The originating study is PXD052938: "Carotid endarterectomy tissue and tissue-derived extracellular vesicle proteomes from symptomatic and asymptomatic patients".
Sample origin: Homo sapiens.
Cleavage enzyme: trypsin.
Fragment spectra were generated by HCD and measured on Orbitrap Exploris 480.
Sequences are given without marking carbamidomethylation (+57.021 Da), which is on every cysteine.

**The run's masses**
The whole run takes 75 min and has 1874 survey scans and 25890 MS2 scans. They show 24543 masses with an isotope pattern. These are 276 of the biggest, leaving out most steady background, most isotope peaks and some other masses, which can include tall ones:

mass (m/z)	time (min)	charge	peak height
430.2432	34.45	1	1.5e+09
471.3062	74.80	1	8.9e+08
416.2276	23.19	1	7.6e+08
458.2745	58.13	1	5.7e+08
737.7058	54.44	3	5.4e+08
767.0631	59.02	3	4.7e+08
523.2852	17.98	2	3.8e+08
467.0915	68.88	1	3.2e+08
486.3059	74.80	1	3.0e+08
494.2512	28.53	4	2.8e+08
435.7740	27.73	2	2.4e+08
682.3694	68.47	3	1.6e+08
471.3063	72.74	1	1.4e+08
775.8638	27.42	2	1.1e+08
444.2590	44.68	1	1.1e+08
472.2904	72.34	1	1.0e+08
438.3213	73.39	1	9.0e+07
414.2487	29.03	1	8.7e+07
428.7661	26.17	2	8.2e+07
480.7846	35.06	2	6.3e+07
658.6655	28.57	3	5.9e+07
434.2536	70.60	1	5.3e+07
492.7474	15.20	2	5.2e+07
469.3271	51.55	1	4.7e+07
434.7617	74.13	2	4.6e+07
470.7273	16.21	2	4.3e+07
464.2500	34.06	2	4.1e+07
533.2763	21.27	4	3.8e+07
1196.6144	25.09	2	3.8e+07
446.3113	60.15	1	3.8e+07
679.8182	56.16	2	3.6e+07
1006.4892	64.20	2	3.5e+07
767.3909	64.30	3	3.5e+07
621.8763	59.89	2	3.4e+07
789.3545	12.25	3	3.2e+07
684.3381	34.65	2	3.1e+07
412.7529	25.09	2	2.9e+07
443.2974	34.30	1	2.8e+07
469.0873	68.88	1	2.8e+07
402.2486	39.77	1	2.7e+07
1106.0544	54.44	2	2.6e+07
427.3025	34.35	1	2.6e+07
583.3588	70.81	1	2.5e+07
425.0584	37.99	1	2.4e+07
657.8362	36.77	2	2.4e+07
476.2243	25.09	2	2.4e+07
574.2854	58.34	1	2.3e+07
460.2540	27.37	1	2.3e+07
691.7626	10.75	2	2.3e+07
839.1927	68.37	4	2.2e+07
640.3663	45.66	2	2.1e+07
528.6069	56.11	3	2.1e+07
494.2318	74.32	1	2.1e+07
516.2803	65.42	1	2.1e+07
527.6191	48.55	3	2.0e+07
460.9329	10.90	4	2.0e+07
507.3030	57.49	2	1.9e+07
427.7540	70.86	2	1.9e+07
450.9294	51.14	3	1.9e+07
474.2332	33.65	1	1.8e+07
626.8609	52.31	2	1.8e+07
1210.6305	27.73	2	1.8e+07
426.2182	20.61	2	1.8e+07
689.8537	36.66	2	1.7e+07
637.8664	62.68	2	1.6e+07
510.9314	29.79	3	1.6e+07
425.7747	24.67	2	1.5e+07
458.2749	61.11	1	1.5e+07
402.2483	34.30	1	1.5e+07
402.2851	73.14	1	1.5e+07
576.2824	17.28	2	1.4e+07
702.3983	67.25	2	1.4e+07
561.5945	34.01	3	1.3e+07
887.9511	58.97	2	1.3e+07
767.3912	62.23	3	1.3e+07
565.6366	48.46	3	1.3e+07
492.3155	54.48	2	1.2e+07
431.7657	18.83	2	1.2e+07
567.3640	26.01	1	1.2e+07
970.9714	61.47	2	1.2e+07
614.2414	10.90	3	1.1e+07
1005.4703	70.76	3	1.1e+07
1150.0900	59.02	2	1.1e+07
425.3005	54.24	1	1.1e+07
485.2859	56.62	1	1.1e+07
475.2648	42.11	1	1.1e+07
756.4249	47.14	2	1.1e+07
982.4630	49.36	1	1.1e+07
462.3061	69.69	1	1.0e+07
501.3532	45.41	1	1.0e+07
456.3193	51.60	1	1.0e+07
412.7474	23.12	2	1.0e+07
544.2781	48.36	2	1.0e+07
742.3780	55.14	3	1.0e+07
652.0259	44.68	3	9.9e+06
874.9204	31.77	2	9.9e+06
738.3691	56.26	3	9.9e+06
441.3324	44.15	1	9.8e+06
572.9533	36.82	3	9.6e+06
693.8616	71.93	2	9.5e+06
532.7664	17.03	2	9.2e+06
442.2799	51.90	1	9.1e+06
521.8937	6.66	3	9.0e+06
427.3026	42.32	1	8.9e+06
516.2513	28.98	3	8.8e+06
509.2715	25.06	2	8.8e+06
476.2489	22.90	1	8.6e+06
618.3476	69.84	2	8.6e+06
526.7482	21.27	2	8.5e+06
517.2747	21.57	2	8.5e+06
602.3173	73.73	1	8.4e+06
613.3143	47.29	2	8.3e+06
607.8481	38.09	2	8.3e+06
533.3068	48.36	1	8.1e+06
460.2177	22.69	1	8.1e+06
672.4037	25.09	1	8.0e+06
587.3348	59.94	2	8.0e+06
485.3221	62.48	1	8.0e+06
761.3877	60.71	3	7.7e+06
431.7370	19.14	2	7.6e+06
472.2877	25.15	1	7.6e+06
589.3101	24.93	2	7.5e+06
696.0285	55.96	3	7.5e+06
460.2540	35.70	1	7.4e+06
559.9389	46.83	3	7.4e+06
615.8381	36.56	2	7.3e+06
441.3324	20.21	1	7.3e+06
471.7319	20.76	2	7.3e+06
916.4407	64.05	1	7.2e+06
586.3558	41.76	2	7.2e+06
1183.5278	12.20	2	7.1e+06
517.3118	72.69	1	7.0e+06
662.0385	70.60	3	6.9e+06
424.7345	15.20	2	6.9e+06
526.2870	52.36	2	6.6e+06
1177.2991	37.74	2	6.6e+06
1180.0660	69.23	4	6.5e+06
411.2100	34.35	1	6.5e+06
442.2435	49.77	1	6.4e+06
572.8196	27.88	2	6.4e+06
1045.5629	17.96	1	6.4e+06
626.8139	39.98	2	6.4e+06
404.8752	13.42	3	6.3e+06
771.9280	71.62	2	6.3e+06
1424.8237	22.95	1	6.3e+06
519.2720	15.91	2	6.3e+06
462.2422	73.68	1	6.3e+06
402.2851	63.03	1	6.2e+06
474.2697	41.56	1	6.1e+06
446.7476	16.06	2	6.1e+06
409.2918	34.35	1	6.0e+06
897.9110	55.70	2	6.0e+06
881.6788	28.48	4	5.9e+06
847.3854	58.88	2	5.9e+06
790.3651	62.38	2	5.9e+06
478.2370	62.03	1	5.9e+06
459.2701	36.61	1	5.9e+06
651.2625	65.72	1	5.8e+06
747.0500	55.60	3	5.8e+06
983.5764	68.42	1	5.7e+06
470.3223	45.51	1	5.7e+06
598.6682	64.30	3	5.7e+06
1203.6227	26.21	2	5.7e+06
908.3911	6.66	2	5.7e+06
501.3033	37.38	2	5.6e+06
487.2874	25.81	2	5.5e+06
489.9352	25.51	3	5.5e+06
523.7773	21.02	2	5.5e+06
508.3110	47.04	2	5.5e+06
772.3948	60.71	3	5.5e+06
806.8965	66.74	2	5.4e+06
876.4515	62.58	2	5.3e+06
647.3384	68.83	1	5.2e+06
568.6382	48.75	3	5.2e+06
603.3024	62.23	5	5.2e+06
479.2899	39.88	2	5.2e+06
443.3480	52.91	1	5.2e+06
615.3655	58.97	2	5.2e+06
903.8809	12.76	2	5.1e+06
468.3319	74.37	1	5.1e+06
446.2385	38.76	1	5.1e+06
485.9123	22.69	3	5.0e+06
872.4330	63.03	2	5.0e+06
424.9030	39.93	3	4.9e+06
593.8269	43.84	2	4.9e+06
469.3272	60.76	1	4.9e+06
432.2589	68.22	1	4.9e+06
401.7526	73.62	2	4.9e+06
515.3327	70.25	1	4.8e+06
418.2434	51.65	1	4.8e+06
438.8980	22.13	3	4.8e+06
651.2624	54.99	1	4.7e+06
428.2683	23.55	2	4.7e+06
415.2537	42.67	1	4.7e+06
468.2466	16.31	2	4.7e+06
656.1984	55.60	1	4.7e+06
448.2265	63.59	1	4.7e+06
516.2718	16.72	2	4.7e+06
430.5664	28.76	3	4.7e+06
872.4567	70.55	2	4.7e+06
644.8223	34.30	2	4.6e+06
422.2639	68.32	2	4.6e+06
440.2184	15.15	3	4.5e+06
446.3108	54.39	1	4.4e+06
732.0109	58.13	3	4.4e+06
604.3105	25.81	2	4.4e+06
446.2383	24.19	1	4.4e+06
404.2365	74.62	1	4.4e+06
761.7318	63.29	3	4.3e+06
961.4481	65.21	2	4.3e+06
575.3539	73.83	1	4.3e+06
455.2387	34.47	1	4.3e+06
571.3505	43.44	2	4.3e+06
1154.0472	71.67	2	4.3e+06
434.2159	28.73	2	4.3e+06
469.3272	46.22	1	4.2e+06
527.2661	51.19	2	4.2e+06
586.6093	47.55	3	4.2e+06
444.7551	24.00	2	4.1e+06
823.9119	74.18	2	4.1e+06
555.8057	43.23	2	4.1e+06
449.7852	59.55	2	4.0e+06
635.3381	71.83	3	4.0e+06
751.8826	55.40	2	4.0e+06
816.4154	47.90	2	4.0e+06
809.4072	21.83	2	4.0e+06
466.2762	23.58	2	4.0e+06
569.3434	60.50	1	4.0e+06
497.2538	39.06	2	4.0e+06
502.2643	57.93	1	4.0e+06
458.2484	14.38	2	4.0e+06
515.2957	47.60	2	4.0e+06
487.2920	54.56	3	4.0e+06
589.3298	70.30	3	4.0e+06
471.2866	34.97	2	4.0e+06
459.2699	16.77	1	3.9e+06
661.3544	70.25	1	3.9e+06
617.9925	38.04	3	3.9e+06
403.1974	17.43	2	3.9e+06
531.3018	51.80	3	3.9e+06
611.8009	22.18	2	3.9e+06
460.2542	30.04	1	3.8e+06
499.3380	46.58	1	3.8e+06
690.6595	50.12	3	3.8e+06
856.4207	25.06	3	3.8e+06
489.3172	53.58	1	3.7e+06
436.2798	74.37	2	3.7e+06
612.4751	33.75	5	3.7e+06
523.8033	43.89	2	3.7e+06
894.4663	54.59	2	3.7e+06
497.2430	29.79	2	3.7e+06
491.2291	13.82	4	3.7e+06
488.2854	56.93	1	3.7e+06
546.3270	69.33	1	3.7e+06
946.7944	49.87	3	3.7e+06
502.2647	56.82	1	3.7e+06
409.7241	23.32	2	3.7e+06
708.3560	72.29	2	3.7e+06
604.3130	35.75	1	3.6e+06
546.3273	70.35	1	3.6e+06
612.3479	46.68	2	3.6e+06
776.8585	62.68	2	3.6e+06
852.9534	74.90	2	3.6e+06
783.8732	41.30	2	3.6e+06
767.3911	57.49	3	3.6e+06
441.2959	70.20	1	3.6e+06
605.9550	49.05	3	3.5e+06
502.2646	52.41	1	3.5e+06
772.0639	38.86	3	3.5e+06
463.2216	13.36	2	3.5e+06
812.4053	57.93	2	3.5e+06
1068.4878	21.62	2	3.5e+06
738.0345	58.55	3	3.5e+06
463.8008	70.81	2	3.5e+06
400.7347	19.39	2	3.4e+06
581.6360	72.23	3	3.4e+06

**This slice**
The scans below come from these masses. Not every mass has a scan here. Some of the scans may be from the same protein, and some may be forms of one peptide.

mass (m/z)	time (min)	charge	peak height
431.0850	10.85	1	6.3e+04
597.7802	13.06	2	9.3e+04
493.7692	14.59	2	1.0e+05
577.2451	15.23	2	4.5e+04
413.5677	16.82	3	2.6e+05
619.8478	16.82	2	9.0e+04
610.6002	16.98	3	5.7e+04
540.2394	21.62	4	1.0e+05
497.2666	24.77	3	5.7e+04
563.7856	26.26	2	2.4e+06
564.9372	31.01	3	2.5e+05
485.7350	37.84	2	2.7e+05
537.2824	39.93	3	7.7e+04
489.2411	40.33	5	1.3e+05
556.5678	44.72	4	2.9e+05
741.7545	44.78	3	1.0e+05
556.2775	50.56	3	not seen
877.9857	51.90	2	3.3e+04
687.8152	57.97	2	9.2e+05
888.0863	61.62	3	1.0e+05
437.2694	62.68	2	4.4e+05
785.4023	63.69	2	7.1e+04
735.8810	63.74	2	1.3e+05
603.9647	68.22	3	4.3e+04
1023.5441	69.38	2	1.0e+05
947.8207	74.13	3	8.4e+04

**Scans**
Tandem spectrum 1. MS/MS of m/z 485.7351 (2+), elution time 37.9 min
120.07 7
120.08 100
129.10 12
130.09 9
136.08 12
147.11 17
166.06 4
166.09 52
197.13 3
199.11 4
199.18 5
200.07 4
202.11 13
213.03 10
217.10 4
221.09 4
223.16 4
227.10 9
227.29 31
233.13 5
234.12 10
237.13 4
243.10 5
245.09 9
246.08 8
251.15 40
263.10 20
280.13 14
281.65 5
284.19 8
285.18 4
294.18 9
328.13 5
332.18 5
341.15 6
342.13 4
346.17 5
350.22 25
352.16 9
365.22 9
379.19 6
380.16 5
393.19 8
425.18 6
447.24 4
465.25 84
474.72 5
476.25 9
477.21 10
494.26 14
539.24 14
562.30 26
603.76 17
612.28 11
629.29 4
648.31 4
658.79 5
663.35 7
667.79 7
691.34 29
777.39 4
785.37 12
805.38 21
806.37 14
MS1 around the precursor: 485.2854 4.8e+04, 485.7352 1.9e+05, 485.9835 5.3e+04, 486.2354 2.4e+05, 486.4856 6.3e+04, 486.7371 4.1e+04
Candidate: LHVDPENF, 0.98
Source protein: Hemoglobin subunit beta (HBB, P68871) (or a close relative)
What each peak is: 120.08: immonium F | 166.09: y1 | 199.11: internal PE-28 | 223.16: a2 | 227.10: internal PE | 233.13: b4^2+ | 237.13: internal HV | 251.15: b2 | 263.10: y2-17 | 280.13: y2 | 281.65: b5^2+ | 341.15: internal PEN | 342.13: internal DPE | 346.17: b6^2+ | 350.22: b3 | 352.16: internal HVD | 447.24: b4-18 | 465.25: b4 | 562.30: b5 | 663.35: a6 | 691.34: b6 | 777.39: a7 | 805.38: b7

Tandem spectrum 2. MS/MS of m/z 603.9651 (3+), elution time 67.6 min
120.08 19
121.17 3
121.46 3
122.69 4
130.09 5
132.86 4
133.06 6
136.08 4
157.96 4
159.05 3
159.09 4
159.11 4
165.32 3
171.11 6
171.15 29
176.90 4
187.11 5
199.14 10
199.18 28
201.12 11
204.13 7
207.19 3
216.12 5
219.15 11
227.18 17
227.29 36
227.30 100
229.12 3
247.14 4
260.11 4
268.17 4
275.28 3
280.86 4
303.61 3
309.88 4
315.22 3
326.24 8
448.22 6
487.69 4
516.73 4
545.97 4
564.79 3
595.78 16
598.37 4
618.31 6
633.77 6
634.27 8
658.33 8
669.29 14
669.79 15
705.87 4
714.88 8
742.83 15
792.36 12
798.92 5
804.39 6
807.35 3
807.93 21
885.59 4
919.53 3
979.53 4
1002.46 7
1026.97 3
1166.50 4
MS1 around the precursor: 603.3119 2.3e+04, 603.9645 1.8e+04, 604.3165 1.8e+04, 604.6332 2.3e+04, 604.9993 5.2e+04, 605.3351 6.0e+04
Candidate: LLVFATDDGFHFAGDGK, 0.90
Source protein: Integrin beta-2 (ITGB2, P05107)
What each peak is: 120.08: immonium F | 130.09: y1-17 | 187.11: y2-17 | 199.18: a2 | 204.13: y2 | 227.18: b2 | 326.24: b3 | 516.73: y10-18^2+ | 633.77: y12^2+ | 634.27: y12^2+ iso1 | 669.29: y13^2+ | 669.79: y13^2+ iso1 | 742.83: y14^2+ | 792.36: y15^2+

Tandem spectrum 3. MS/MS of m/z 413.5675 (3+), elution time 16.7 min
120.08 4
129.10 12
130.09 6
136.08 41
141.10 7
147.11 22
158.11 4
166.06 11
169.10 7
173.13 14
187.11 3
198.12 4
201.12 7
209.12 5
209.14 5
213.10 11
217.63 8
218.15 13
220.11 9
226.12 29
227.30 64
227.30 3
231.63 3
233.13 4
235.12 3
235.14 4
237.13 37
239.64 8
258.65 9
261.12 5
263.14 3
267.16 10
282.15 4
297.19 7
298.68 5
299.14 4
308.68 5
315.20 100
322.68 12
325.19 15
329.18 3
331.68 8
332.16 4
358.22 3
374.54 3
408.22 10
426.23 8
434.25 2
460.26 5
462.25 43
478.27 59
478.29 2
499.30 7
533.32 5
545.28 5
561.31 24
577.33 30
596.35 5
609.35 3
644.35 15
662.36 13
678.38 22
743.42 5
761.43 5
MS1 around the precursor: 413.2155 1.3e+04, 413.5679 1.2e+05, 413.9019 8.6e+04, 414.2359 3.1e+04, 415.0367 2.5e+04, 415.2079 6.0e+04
Candidate: VHPQVTVYPAK, 0.99
Source protein: HLA class II histocompatibility antigen, DR beta 3 chain (HLA-DRB3, P79483)
What each peak is: 129.10: y1-18 | 130.09: y1-17 | 136.08: immonium Y | 141.10: internal PA-28 | 147.11: y1 | 158.11: y3^2+ | 169.10: internal PA | 198.12: internal PQ-28 | 201.12: y2-17 | 209.14: a2 | 218.15: y2 | 226.12: internal PQ | 231.63: b4^2+ | 233.13: internal YP-28 | 235.12: internal HP | 235.14: internal VY-28 | 237.13: b2 | 239.64: y4^2+ | 261.12: internal YP | 263.14: internal VY | 297.19: y3-18 | 315.20: y3 | 322.68: b6-18^2+ | 325.19: internal PQV | 329.18: internal QVT | 331.68: b6^2+ | 332.16: internal YPA | 426.23: internal PQVT | 434.25: a4 | 460.26: y4-18 | 462.25: b4 | 478.27: y4 | 533.32: a5 | 561.31: b5 | 577.33: y5 | 644.35: b6-18 | 662.36: b6 | 678.38: y6 | 743.42: b7-18 | 761.43: b7

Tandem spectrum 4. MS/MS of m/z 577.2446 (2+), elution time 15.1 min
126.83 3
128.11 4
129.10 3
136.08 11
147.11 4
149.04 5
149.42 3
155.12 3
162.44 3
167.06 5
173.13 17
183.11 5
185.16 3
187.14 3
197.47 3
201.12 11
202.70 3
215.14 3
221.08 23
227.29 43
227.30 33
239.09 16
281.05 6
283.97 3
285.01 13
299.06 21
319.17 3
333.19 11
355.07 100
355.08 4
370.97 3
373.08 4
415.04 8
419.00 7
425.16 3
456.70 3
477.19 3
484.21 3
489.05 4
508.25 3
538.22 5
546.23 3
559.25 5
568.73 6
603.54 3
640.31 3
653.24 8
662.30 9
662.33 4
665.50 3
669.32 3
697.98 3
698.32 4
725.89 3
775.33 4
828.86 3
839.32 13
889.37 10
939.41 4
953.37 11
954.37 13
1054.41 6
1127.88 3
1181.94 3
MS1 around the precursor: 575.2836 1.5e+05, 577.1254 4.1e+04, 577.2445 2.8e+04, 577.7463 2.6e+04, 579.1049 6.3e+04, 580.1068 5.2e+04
Candidate: VTNWDDM[Oxidation]EK, 0.99
Source protein: Actin, cytoplasmic 2 (ACTG1, P63261) (or a close relative)
What each peak is: 129.10: y1-18 | 147.11: y1 | 173.13: a2 | 183.11: b2-18 | 201.12: b2 | 477.19: y7^2+ | 484.21: b4-17 | 538.22: y4 | 568.73: parent-17^2+ | 653.24: y5 | 775.33: y6-64 | 839.32: y6 | 889.37: y7-64 | 953.37: y7 | 954.37: y7 iso1 | 1054.41: y8

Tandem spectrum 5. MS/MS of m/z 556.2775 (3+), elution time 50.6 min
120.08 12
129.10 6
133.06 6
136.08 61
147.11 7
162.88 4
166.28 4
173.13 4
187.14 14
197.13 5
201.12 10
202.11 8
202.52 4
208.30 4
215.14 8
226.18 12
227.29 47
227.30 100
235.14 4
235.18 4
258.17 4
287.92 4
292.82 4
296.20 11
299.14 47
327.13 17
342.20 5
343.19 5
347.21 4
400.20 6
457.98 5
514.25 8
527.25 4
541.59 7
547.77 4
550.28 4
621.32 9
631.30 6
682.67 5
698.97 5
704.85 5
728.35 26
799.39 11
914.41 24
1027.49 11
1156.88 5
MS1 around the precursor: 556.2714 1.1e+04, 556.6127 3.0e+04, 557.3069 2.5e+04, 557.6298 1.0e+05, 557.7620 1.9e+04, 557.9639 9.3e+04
Candidate: YYVTIIDAPGHRDF, 0.99
Source protein: Elongation factor 1-alpha 1 (EEF1A1, P68104) (or a close relative)
What each peak is: 120.08: immonium F | 136.08: immonium Y | 173.13: internal VT-28 | 187.14: internal TI-28 | 197.13: internal TI-18 | 201.12: internal VT | 215.14: internal TI | 299.14: a2 | 327.13: b2 | 342.20: internal IID | 400.20: y7^2+ | 514.25: y9^2+ | 527.25: b4 | 621.32: y11^2+ | 631.30: y5 | 728.35: y6 | 799.39: y7 | 914.41: y8 | 1027.49: y9

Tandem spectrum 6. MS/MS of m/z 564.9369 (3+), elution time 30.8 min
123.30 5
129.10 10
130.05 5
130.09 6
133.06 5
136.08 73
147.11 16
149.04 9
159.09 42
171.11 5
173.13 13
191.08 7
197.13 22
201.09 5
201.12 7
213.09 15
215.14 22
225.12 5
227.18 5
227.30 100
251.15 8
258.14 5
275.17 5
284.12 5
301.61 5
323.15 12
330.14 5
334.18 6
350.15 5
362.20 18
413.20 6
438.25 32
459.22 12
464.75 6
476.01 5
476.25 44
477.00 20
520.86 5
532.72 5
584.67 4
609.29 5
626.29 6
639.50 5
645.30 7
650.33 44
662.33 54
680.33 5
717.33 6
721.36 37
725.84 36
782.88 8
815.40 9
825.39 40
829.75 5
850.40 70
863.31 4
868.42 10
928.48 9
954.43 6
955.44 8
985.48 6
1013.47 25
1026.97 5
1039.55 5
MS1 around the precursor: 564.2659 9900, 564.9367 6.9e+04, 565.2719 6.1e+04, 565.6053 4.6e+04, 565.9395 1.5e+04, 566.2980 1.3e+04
Candidate: ELGRPDAEYWNSQK, 0.99
Source protein: HLA class II histocompatibility antigen, DRB1 beta chain (HLA-DRB1, P01911) (or a close relative)
What each peak is: 129.10: y1-18 | 130.09: y1-17 | 136.08: immonium Y | 147.11: y1 | 159.09: immonium W | 171.11: internal LG | 201.09: internal AE | 213.09: internal PD | 215.14: a2 | 225.12: b2-18 | 258.14: y2-17 | 275.17: y2 | 284.12: internal PDA | 323.15: y5-17^2+ | 330.14: internal NSQ | 350.15: internal YW | 362.20: y3 | 413.20: y6^2+ | 438.25: b4-18 | 459.22: y4-17 | 476.25: y4 | 609.29: b10^2+ | 645.30: y5-17 | 650.33: b6-18 | 662.33: y5 | 717.33: y12-17^2+ | 721.36: b7-18 | 725.84: y12^2+ | 825.39: y6 | 850.40: b8-18 | 868.42: b8 | 954.43: y7 | 1013.47: b9-18

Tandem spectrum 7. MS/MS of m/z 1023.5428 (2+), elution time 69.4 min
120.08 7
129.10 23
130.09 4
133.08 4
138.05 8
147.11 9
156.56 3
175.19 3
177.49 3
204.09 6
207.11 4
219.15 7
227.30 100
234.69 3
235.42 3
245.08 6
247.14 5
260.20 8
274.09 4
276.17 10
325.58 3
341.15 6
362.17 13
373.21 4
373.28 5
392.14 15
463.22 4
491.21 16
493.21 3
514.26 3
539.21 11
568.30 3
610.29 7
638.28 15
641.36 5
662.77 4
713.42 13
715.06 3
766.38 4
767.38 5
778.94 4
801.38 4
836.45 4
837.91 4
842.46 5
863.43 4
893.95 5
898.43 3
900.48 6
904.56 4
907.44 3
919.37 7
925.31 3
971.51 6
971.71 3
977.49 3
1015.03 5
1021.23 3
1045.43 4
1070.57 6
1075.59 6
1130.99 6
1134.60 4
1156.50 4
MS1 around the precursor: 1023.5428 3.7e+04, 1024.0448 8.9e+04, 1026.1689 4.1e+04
Candidate: VFDEFKPLVEEPQN[Deamidated]LIK, 0.60; else VFDEFKPLVEEPQ[Deamidated]NLIK, 0.35
Too few site-determining ions to place the modification firmly.
Source protein: Albumin (ALB, P02768)
What each peak is, assuming the first: 120.08: immonium F | 129.10: y1-18 | 130.09: y1-17 | 147.11: y1 | 219.15: a2 | 247.14: b2 | 260.20: y2 | 341.15: internal PQN[Deamidated] | 362.17: b3 | 373.28: y3 | 392.14: internal FDE | 463.22: a4 | 491.21: b4 | 539.21: internal FDEF | 568.30: internal PLVEE | 610.29: a5 | 638.28: b5 | 713.42: y6 | 766.38: b6 | 842.46: y7 | 863.43: b7 | 893.95: b15^2+ | 900.48: y15^2+ | 971.51: y8 | 1015.03: parent-17^2+ | 1070.57: y9 | 1075.59: b9

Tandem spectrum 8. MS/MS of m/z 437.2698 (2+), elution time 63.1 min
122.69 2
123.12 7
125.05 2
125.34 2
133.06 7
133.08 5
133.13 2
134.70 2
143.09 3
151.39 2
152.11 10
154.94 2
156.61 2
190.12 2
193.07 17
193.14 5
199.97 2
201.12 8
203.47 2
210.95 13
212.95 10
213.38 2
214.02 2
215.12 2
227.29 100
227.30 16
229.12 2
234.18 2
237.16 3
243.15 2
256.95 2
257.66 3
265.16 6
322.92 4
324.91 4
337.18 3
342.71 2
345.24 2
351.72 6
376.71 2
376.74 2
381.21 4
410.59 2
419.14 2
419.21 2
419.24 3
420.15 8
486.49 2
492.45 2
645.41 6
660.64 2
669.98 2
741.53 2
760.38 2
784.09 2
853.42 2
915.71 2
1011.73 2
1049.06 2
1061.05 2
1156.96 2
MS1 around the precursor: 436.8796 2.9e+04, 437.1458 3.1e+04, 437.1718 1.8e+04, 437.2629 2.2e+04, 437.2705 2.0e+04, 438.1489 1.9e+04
Candidate: no reliable match

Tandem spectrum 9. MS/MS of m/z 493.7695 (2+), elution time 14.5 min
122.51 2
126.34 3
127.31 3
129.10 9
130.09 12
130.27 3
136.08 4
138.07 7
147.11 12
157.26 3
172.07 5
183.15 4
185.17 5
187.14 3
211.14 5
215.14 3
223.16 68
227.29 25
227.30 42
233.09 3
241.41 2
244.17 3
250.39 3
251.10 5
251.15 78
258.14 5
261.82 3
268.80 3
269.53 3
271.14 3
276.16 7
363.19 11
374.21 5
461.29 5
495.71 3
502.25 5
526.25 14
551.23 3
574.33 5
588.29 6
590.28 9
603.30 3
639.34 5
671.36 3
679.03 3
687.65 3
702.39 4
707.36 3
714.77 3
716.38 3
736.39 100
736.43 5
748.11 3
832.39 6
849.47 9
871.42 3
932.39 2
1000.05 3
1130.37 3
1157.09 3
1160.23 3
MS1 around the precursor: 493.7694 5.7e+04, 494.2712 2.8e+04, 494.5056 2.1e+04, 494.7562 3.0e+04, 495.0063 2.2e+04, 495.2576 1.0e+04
Candidate: HLPIYSEK, 0.99
Source protein: Myosin-11 (MYH11, P35749)
What each peak is: 129.10: y1-18 | 130.09: y1-17 | 136.08: immonium Y | 147.11: y1 | 183.15: internal LP-28 | 211.14: internal LP | 223.16: a2 | 233.09: internal YS-18 | 251.10: internal YS | 251.15: b2 | 258.14: y2-18 | 276.16: y2 | 363.19: y3 | 374.21: internal PIY | 461.29: b4 | 526.25: y4 | 590.28: internal PIYSE | 639.34: y5 | 736.39: y6 | 849.47: y7

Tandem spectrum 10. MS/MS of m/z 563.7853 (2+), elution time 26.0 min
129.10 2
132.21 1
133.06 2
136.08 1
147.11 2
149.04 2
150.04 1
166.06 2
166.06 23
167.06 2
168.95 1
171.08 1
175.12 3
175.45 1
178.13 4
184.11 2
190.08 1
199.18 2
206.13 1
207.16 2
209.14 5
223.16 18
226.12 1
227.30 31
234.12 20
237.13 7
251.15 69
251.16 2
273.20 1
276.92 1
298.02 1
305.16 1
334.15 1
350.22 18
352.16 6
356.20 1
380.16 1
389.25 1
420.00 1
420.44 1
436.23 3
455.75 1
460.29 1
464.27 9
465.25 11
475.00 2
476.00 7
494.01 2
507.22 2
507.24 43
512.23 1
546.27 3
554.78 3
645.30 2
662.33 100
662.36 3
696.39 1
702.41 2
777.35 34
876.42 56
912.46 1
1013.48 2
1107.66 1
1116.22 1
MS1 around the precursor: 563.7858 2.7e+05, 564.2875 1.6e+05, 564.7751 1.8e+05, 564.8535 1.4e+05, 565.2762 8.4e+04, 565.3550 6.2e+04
Relative to scan 1, this peptide measures about 156.10 Da heavier. Shared peaks include that scan's b2, b3 and b4. Shifted by that mass: that scan's y2 to 436.23 (y3 here).
Candidate: LHVDPENFR, 0.99
Source protein: Hemoglobin subunit beta (HBB, P68871) (or a close relative)
What each peak is: 175.12: y1 | 209.14: internal HV-28 | 223.16: a2 | 237.13: internal HV | 251.15: b2 | 305.16: y2-17 | 350.22: b3 | 352.16: internal HVD | 436.23: y3 | 465.25: b4 | 507.24: y8^2+ | 554.78: parent-18^2+ | 645.30: y5-17 | 662.33: y5 | 777.35: y6 | 876.42: y7 | 1013.48: y8

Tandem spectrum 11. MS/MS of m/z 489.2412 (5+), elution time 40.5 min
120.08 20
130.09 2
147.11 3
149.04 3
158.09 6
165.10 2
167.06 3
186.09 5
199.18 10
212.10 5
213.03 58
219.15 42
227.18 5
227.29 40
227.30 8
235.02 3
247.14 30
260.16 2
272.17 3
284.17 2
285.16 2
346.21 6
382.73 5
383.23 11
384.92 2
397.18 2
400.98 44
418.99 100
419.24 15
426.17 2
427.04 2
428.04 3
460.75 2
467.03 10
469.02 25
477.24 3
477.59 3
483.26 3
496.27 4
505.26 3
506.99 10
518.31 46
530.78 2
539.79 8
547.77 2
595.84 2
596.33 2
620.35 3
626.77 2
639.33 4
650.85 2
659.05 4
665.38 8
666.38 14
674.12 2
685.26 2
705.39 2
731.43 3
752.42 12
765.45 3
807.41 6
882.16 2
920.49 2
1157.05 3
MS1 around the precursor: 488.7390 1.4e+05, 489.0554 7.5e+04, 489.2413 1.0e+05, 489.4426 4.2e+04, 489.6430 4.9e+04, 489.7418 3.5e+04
Candidate: NAVAHVDDM[Oxidation]PNALSALSDLHAHK, 0.80; else NAVAHVDDMP[Oxidation]NALSALSDLHAHK, 0.10
Too few site-determining ions to place the modification firmly.
Source protein: Hemoglobin subunit alpha (HBA1, P69905) (or a close relative)
What each peak is, assuming the first: 130.09: y1-17 | 147.11: y1 | 158.09: a2 | 186.09: b2 | 284.17: y2 | 285.16: b3 | 460.75: y8^2+ | 496.27: y9^2+ | 530.78: y10-18^2+ | 539.79: y10^2+ | 596.33: y11^2+ | 807.41: y7 | 920.49: y8

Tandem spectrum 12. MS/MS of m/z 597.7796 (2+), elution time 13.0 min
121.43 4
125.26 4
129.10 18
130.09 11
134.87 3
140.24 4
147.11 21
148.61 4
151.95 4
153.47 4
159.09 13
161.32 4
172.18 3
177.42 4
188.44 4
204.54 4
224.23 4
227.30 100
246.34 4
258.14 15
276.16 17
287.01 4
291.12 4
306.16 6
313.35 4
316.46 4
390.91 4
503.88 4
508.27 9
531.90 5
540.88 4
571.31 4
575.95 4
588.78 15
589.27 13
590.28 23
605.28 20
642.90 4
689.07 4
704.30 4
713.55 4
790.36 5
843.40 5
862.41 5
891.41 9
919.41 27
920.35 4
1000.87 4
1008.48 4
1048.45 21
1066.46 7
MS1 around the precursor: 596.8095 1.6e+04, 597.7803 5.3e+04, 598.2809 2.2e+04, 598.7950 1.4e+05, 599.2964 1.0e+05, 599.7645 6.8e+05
Candidate: WFRN[Deamidated]GQEEK, 0.90
Source protein: HLA class II histocompatibility antigen, DR beta 3 chain (HLA-DRB3, P79483) (or a close relative)
What each peak is: 129.10: y1-18 | 130.09: y1-17 | 147.11: y1 | 159.09: immonium W | 258.14: y2-18 | 276.16: y2 | 306.16: a2 | 588.78: parent-18^2+ | 589.27: parent-17^2+ | 590.28: y5 | 605.28: b4 | 790.36: b6 | 843.40: y7-18 | 891.41: a7 | 919.41: b7 | 1008.48: y8 | 1048.45: b8

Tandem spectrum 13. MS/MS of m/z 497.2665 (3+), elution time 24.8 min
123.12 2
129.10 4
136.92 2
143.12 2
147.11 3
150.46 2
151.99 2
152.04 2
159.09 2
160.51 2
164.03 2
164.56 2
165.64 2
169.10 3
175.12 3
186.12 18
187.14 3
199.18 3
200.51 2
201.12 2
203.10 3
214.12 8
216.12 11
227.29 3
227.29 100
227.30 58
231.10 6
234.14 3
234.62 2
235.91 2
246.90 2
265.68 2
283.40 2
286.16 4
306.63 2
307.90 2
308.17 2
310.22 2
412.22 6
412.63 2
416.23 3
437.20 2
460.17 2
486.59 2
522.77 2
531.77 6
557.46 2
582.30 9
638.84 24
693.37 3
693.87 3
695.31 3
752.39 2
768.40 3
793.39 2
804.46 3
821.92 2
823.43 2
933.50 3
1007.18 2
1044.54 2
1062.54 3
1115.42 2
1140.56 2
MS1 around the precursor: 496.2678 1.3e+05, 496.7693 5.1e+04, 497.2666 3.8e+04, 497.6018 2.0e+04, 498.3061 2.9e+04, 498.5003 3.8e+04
Candidate: NVLTEESVVRESK, 0.99
Source protein: C5a anaphylatoxin chemotactic receptor 1 (C5AR1, P21730)
What each peak is: 129.10: y1-18 | 147.11: y1 | 186.12: a2 | 214.12: b2 | 234.14: y2 | 522.77: y9-18^2+ | 531.77: y9^2+ | 582.30: y10^2+ | 638.84: y11^2+ | 804.46: y7 | 933.50: y8 | 1044.54: y9-18 | 1062.54: y9

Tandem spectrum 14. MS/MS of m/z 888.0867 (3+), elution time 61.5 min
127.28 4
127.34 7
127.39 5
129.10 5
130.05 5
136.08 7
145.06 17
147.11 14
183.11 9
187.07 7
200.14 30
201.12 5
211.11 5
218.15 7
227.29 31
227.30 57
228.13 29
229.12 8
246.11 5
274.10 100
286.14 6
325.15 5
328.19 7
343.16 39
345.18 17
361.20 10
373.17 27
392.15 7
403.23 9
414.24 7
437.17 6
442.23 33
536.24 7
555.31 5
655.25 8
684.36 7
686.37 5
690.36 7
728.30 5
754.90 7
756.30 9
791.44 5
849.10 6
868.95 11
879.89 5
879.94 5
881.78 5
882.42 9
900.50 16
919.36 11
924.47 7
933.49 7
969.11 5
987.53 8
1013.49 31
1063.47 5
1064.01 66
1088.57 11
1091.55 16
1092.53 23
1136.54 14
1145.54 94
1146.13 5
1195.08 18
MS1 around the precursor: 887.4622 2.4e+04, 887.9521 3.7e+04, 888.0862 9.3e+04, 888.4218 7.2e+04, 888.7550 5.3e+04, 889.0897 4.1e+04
Candidate: SGEVYTCQ[Deamidated]VEHPSVTSPLTVEWR, 0.99
Source protein: HLA class II histocompatibility antigen, DRB1 beta chain (HLA-DRB1, P01911) (or a close relative)
What each peak is: 136.08: immonium Y | 145.06: b2 | 183.11: internal VT-18 | 187.07: internal GE | 201.12: internal VT | 211.11: internal EV-18 | 229.12: internal EV | 246.11: a3 | 274.10: b3 | 286.14: internal GEV | 345.18: a4 | 361.20: y2 | 373.17: b4 | 536.24: b5 | 686.37: y12^2+ | 690.36: y5 | 754.90: y13^2+ | 868.95: y15^2+ | 882.42: parent-17^3+ | 900.50: y7 | 924.47: y16-18^2+ | 987.53: y8 | 1013.49: y17^2+ | 1064.01: y18^2+ | 1088.57: y9 | 1136.54: y19-18^2+ | 1145.54: y19^2+ | 1195.08: y20^2+

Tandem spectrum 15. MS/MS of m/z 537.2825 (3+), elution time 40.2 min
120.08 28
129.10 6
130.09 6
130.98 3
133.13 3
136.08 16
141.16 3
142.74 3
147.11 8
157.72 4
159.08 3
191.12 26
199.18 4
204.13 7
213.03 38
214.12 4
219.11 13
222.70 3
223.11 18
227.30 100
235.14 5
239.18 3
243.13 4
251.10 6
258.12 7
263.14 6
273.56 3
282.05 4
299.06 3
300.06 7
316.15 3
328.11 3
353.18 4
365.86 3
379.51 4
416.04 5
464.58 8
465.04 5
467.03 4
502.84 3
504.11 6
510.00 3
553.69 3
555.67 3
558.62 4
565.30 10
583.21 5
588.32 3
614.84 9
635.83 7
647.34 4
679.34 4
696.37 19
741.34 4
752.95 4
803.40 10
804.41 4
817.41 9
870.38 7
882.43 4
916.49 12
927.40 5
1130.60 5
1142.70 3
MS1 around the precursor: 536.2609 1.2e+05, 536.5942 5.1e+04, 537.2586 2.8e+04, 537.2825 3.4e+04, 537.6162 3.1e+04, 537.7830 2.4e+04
Candidate: AFYVNVLNEEQRK, 0.99
Source protein: Catalase (CAT, P04040)
What each peak is: 120.08: immonium F | 129.10: y1-18 | 130.09: y1-17 | 136.08: immonium Y | 147.11: y1 | 191.12: a2 | 219.11: b2 | 464.58: y11^3+ | 565.30: y9^2+ | 614.84: y10^2+ | 696.37: y11^2+ | 803.40: y6 | 916.49: y7

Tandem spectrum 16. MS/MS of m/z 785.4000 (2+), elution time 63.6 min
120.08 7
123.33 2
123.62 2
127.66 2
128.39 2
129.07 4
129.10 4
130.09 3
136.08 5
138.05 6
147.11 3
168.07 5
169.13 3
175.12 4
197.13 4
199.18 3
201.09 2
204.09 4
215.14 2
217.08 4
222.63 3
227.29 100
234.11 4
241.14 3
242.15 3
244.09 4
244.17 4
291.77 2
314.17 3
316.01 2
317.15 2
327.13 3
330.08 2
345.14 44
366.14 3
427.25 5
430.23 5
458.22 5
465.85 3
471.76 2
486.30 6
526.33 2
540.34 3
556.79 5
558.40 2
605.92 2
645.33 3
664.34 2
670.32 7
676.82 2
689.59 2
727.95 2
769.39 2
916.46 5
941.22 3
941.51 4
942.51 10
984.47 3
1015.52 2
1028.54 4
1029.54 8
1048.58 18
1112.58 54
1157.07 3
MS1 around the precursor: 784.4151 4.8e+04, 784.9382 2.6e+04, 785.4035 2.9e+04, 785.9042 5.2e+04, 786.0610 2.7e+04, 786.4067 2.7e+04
Candidate: TDQIPVFVTM[Oxidation]FQK, 0.99
Source protein: Transmembrane glycoprotein NMB (GPNMB, Q14956)
What each peak is: 120.08: immonium F | 129.10: y1-18 | 130.09: y1-17 | 147.11: y1 | 217.08: b2 | 317.15: a3 | 327.13: b3-18 | 345.14: b3 | 430.23: a4 | 458.22: b4 | 556.79: y9^2+ | 670.32: y5 | 769.39: y6 | 916.46: y7 | 1015.52: y8 | 1048.58: y9-64 | 1112.58: y9

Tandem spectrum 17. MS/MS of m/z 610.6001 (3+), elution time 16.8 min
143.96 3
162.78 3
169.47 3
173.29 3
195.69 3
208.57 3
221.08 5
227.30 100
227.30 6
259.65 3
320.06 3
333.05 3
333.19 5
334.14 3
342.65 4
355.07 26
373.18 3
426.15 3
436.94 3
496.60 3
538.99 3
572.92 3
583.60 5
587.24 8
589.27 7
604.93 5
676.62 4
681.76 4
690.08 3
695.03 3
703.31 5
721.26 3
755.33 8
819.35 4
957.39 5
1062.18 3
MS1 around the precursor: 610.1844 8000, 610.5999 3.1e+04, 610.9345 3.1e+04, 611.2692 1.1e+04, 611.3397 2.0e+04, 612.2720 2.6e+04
Candidate: [Acetyl]-ADSRDPASDQM[Oxidation]QHWK, 0.90
Source protein: Catalase (CAT, P04040)
What each peak is: 333.19: y2 | 334.14: b6-17^2+ | 342.65: b6^2+ | 373.18: y5^2+ | 572.92: y14^3+ | 587.24: b5 | 589.27: parent-64^3+ | 604.93: parent-17^3+ | 755.33: b7 | 957.39: b9

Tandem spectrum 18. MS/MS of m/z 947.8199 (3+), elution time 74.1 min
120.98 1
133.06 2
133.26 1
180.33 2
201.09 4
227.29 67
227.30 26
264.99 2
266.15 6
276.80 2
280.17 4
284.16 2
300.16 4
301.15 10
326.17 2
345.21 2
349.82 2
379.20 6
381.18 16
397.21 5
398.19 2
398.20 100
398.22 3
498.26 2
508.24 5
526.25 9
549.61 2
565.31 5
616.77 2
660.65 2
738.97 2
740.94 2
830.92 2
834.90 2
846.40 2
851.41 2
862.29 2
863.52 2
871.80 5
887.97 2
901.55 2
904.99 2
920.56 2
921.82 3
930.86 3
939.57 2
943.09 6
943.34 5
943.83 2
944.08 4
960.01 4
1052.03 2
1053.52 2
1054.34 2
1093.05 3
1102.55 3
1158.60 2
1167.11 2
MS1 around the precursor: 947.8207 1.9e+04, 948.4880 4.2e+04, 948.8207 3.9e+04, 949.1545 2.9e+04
Candidate: EPVAEPDIM[Oxidation]ATNGVVHVITNVLQPPAN, 0.85
Source protein: Transforming growth factor-beta-induced protein ig-h3 (TGFBI, Q15582)
What each peak is: 133.06: y1 | 201.09: internal AE | 266.15: internal PPA | 300.16: internal VAE | 301.15: y3 | 326.17: b3 | 379.20: b4-18 | 381.18: y4-17 | 397.21: b4 | 398.20: y4 | 498.26: a5 | 508.24: b5-18 | 526.25: b5 | 851.41: b8 | 1093.05: b21-18^2+ | 1158.60: b22^2+

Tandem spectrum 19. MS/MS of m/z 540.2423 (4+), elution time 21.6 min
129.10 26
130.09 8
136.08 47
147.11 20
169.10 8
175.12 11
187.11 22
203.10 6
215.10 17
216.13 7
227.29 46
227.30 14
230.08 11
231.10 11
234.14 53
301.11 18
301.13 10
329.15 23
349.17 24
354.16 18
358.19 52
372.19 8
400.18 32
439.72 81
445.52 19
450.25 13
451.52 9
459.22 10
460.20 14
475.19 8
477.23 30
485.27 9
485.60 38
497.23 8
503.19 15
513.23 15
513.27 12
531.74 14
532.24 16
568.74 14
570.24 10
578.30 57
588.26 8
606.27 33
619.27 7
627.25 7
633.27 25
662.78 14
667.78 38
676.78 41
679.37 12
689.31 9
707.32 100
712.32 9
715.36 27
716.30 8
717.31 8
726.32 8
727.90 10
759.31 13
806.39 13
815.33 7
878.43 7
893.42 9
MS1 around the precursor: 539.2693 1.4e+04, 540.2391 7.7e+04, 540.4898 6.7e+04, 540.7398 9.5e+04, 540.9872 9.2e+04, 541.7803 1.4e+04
Candidate: VDNALQSGNSQESVTEQDSK with a sodium ion in place of a proton (+21.982 Da) (unlocalised), 0.90
Source protein: Immunoglobulin kappa light chain (P0DOX7) (or a close relative)
What each peak is: 129.10: y1-18 | 130.09: y1-17 | 147.11: y1 | 187.11: a2 | 215.10: b2 | 216.13: y2-18 | 234.14: y2 | 301.11: internal DNA | 329.15: b3 | 349.17: y3 | 354.16: y6^2+ | 372.19: a4 | 400.18: b4 | 459.22: y4-18 | 460.20: y4-17 | 477.23: y4 | 485.27: a5 | 513.27: b5 | 588.26: y5-18 | 606.27: y5 | 689.31: y6-18 | 707.32: y6 | 806.39: y7 | 893.42: y8

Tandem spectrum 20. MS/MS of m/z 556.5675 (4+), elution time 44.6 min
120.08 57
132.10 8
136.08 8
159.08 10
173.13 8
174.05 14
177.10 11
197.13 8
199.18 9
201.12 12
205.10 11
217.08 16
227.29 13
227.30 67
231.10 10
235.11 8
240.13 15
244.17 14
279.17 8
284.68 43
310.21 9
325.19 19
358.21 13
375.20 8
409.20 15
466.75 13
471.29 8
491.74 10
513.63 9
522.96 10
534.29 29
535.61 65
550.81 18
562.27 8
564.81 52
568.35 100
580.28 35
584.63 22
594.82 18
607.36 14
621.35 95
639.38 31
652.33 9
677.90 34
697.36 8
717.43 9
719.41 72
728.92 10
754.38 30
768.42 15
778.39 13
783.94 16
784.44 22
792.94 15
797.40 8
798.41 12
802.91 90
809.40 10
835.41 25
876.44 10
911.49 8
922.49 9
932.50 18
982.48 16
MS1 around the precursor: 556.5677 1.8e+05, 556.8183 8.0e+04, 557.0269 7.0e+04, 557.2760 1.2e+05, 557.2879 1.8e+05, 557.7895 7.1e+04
Candidate: LRVAPEEHPVLLTEAPLNPK, 0.99
Source protein: Actin, cytoplasmic 2 (ACTG1, P63261) (or a close relative)
What each peak is: 197.13: internal PV | 231.10: internal TE | 244.17: y2 | 284.68: y5^2+ | 310.21: internal PVL | 325.19: b6-17^2+ | 358.21: y3 | 466.75: b8^2+ | 471.29: y4 | 564.81: b10^2+ | 568.35: y5 | 621.35: b11^2+ | 639.38: y6 | 677.90: b12^2+ | 719.41: b13-18^2+ | 768.42: y7 | 783.94: b14-18^2+ | 784.44: b14-18^2+ iso1 | 792.94: b14^2+ | 932.50: b8

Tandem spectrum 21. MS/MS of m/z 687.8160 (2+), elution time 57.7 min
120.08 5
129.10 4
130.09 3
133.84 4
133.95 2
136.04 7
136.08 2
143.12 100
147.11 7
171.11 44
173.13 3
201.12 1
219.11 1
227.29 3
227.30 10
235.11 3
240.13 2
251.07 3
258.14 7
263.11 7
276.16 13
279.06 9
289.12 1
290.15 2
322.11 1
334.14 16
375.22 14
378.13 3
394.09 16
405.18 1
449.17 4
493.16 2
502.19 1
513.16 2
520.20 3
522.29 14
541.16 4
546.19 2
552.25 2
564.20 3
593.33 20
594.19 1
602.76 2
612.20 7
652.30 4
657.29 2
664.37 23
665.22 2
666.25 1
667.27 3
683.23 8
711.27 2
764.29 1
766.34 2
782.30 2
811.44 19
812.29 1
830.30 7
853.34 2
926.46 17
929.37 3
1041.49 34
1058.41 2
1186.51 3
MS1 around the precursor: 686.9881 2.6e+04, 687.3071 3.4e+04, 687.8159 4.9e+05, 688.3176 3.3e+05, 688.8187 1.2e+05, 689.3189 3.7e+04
Candidate: AVM[Dioxidation]DDFAAFVEK, 0.90
Source protein: Albumin (ALB, P02768)
What each peak is: 120.08: immonium F | 129.10: y1-18 | 130.09: y1-17 | 143.12: a2 | 147.11: y1 | 171.11: b2 | 219.11: internal FA | 235.11: internal VM[Dioxidation]-28 | 251.07: internal M[Dioxidation]D-28 | 258.14: y2-18 | 263.11: internal VM[Dioxidation] | 276.16: y2 | 279.06: internal M[Dioxidation]D | 290.15: internal FAA | 334.14: b3 | 375.22: y3 | 378.13: internal VM[Dioxidation]D | 394.09: internal M[Dioxidation]DD | 405.18: internal DFAA | 449.17: b4 | 493.16: internal VM[Dioxidation]DD | 522.29: y4 | 541.16: internal M[Dioxidation]DDF | 546.19: b5-18 | 564.20: b5 | 593.33: y5 | 602.76: y10^2+ | 652.30: y11^2+ | 664.37: y6 | 711.27: b6 | 764.29: b7-18 | 782.30: b7 | 811.44: y7 | 853.34: b8 | 926.46: y8 | 1041.49: y9 | 1186.51: y10-18

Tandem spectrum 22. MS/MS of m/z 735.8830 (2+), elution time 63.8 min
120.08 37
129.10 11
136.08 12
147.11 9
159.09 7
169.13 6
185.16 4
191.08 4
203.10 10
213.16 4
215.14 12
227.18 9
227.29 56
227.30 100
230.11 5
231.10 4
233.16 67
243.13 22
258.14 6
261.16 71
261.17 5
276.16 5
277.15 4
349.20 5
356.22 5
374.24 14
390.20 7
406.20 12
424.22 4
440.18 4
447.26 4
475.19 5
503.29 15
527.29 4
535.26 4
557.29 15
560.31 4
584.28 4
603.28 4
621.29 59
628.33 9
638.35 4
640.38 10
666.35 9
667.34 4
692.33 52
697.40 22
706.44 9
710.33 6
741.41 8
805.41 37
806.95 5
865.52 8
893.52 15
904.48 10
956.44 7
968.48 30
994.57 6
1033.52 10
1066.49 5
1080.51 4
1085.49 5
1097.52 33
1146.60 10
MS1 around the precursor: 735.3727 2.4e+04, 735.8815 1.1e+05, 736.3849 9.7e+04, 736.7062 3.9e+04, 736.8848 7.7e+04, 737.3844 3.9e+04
Candidate: FLLEYIAPM[Oxidation]TEK, 0.99
Source protein: Procollagen-lysine,2-oxoglutarate 5-dioxygenase 1 (PLOD1, Q02809)
What each peak is: 120.08: immonium F | 129.10: y1-18 | 136.08: immonium Y | 147.11: y1 | 203.10: internal TE-28 | 215.14: internal LE-28 | 227.18: internal LL | 231.10: internal TE | 233.16: a2 | 243.13: internal LE | 258.14: y2-18 | 261.16: b2 | 276.16: y2 | 277.15: internal YI | 356.22: internal LLE | 374.24: b3 | 406.20: internal LEY | 475.19: internal PM[Oxidation]TE | 503.29: b4 | 557.29: y5-64 | 603.28: y5-18 | 621.29: y5 | 628.33: y6-64 | 638.35: a5 | 666.35: b5 | 692.33: y6 | 741.41: y7-64 | 805.41: y7 | 904.48: y8-64 | 968.48: y8 | 1033.52: y9-64 | 1097.52: y9 | 1146.60: y10-64

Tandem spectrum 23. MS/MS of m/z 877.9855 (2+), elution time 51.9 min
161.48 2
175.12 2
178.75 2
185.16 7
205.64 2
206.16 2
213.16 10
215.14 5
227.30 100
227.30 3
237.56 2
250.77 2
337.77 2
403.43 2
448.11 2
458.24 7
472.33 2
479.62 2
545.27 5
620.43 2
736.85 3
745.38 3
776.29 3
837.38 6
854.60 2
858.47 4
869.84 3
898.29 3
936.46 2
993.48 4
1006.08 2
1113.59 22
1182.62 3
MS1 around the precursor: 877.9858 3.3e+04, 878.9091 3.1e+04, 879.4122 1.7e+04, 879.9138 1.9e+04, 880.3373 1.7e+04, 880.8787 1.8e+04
Candidate: IVLTQSPGTLSLSPGER, 0.90
Source protein: Immunoglobulin kappa variable 3-20 (IGKV3-20, P01619)
What each peak is: 175.12: y1 | 185.16: a2 | 213.16: b2 | 458.24: y4 | 545.27: y5 | 745.38: y7 | 858.47: y8 | 1113.59: y11 | 1182.62: y12-18

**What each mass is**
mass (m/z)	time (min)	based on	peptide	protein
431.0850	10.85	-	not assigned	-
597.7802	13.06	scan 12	WFRN[Deamidated]GQEEK	HLA-DRB3 (or a close relative)
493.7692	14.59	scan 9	HLPIYSEK	MYH11
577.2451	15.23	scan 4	VTNWDDM[Oxidation]EK	ACTG1 (or a close relative)
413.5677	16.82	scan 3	VHPQVTVYPAK	HLA-DRB3
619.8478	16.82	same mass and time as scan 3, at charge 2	VHPQVTVYPAK	HLA-DRB3
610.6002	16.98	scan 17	[Acetyl]-ADSRDPASDQM[Oxidation]QHWK	CAT
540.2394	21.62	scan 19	VDNALQSGNSQESVTEQDSK, carrying a sodium ion in place of a proton (+21.982 Da) at an undetermined site	Immunoglobulin kappa light chain (P0DOX7) (or a close relative)
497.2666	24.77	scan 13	NVLTEESVVRESK	C5AR1
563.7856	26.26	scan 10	LHVDPENFR	HBB (or a close relative)
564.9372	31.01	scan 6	ELGRPDAEYWNSQK	HLA-DRB1 (or a close relative)
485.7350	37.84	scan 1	LHVDPENF	HBB (or a close relative)
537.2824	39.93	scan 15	AFYVNVLNEEQRK	CAT
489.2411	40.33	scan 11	NAVAHVDDM[Oxidation]PNALSALSDLHAHK (site uncertain)	HBA1 (or a close relative)
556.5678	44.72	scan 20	LRVAPEEHPVLLTEAPLNPK	ACTG1 (or a close relative)
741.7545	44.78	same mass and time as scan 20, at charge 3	LRVAPEEHPVLLTEAPLNPK	ACTG1 (or a close relative)
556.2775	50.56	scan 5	YYVTIIDAPGHRDF	EEF1A1 (or a close relative)
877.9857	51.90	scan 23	IVLTQSPGTLSLSPGER	IGKV3-20
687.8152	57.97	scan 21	AVM[Dioxidation]DDFAAFVEK	ALB
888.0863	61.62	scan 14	SGEVYTCQ[Deamidated]VEHPSVTSPLTVEWR	HLA-DRB1 (or a close relative)
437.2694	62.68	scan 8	not assigned	-
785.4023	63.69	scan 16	TDQIPVFVTM[Oxidation]FQK	GPNMB
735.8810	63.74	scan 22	FLLEYIAPM[Oxidation]TEK	PLOD1
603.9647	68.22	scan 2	LLVFATDDGFHFAGDGK	ITGB2
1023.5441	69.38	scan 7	VFDEFKPLVEEPQN[Deamidated]LIK (site uncertain)	ALB
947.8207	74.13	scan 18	EPVAEPDIM[Oxidation]ATNGVVHVITNVLQPPAN	TGFBI

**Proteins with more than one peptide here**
- Scans 1 and 10: 2 peptides of Hemoglobin subunit beta (HBB, P68871). These scans cover residues 97-105 of its 147 residues. Each could also come from a close relative.
- Scans 3 and 12: 2 peptides of HLA class II histocompatibility antigen, DR beta 3 chain (HLA-DRB3, P79483). These scans cover residues 124-134 and 160-168 of its 266 residues. 1 of the peptides could also come from a close relative.
- Scans 4 and 20: 2 peptides of Actin, cytoplasmic 2 (ACTG1, P63261). These scans cover residues 76-84 and 94-113 of its 375 residues. Each could also come from a close relative.
- Scans 6 and 14: 2 peptides of HLA class II histocompatibility antigen, DRB1 beta chain (HLA-DRB1, P01911). These scans cover residues 81-94 and 196-218 of its 266 residues. Each could also come from a close relative.
- Scans 7 and 21: 2 peptides of Albumin (ALB, P02768). These scans cover residues 397-413 and 570-581 of its 609 residues.
- Scans 15 and 17: 2 peptides of Catalase (CAT, P04040). These scans cover residues 2-16 and 445-457 of its 527 residues.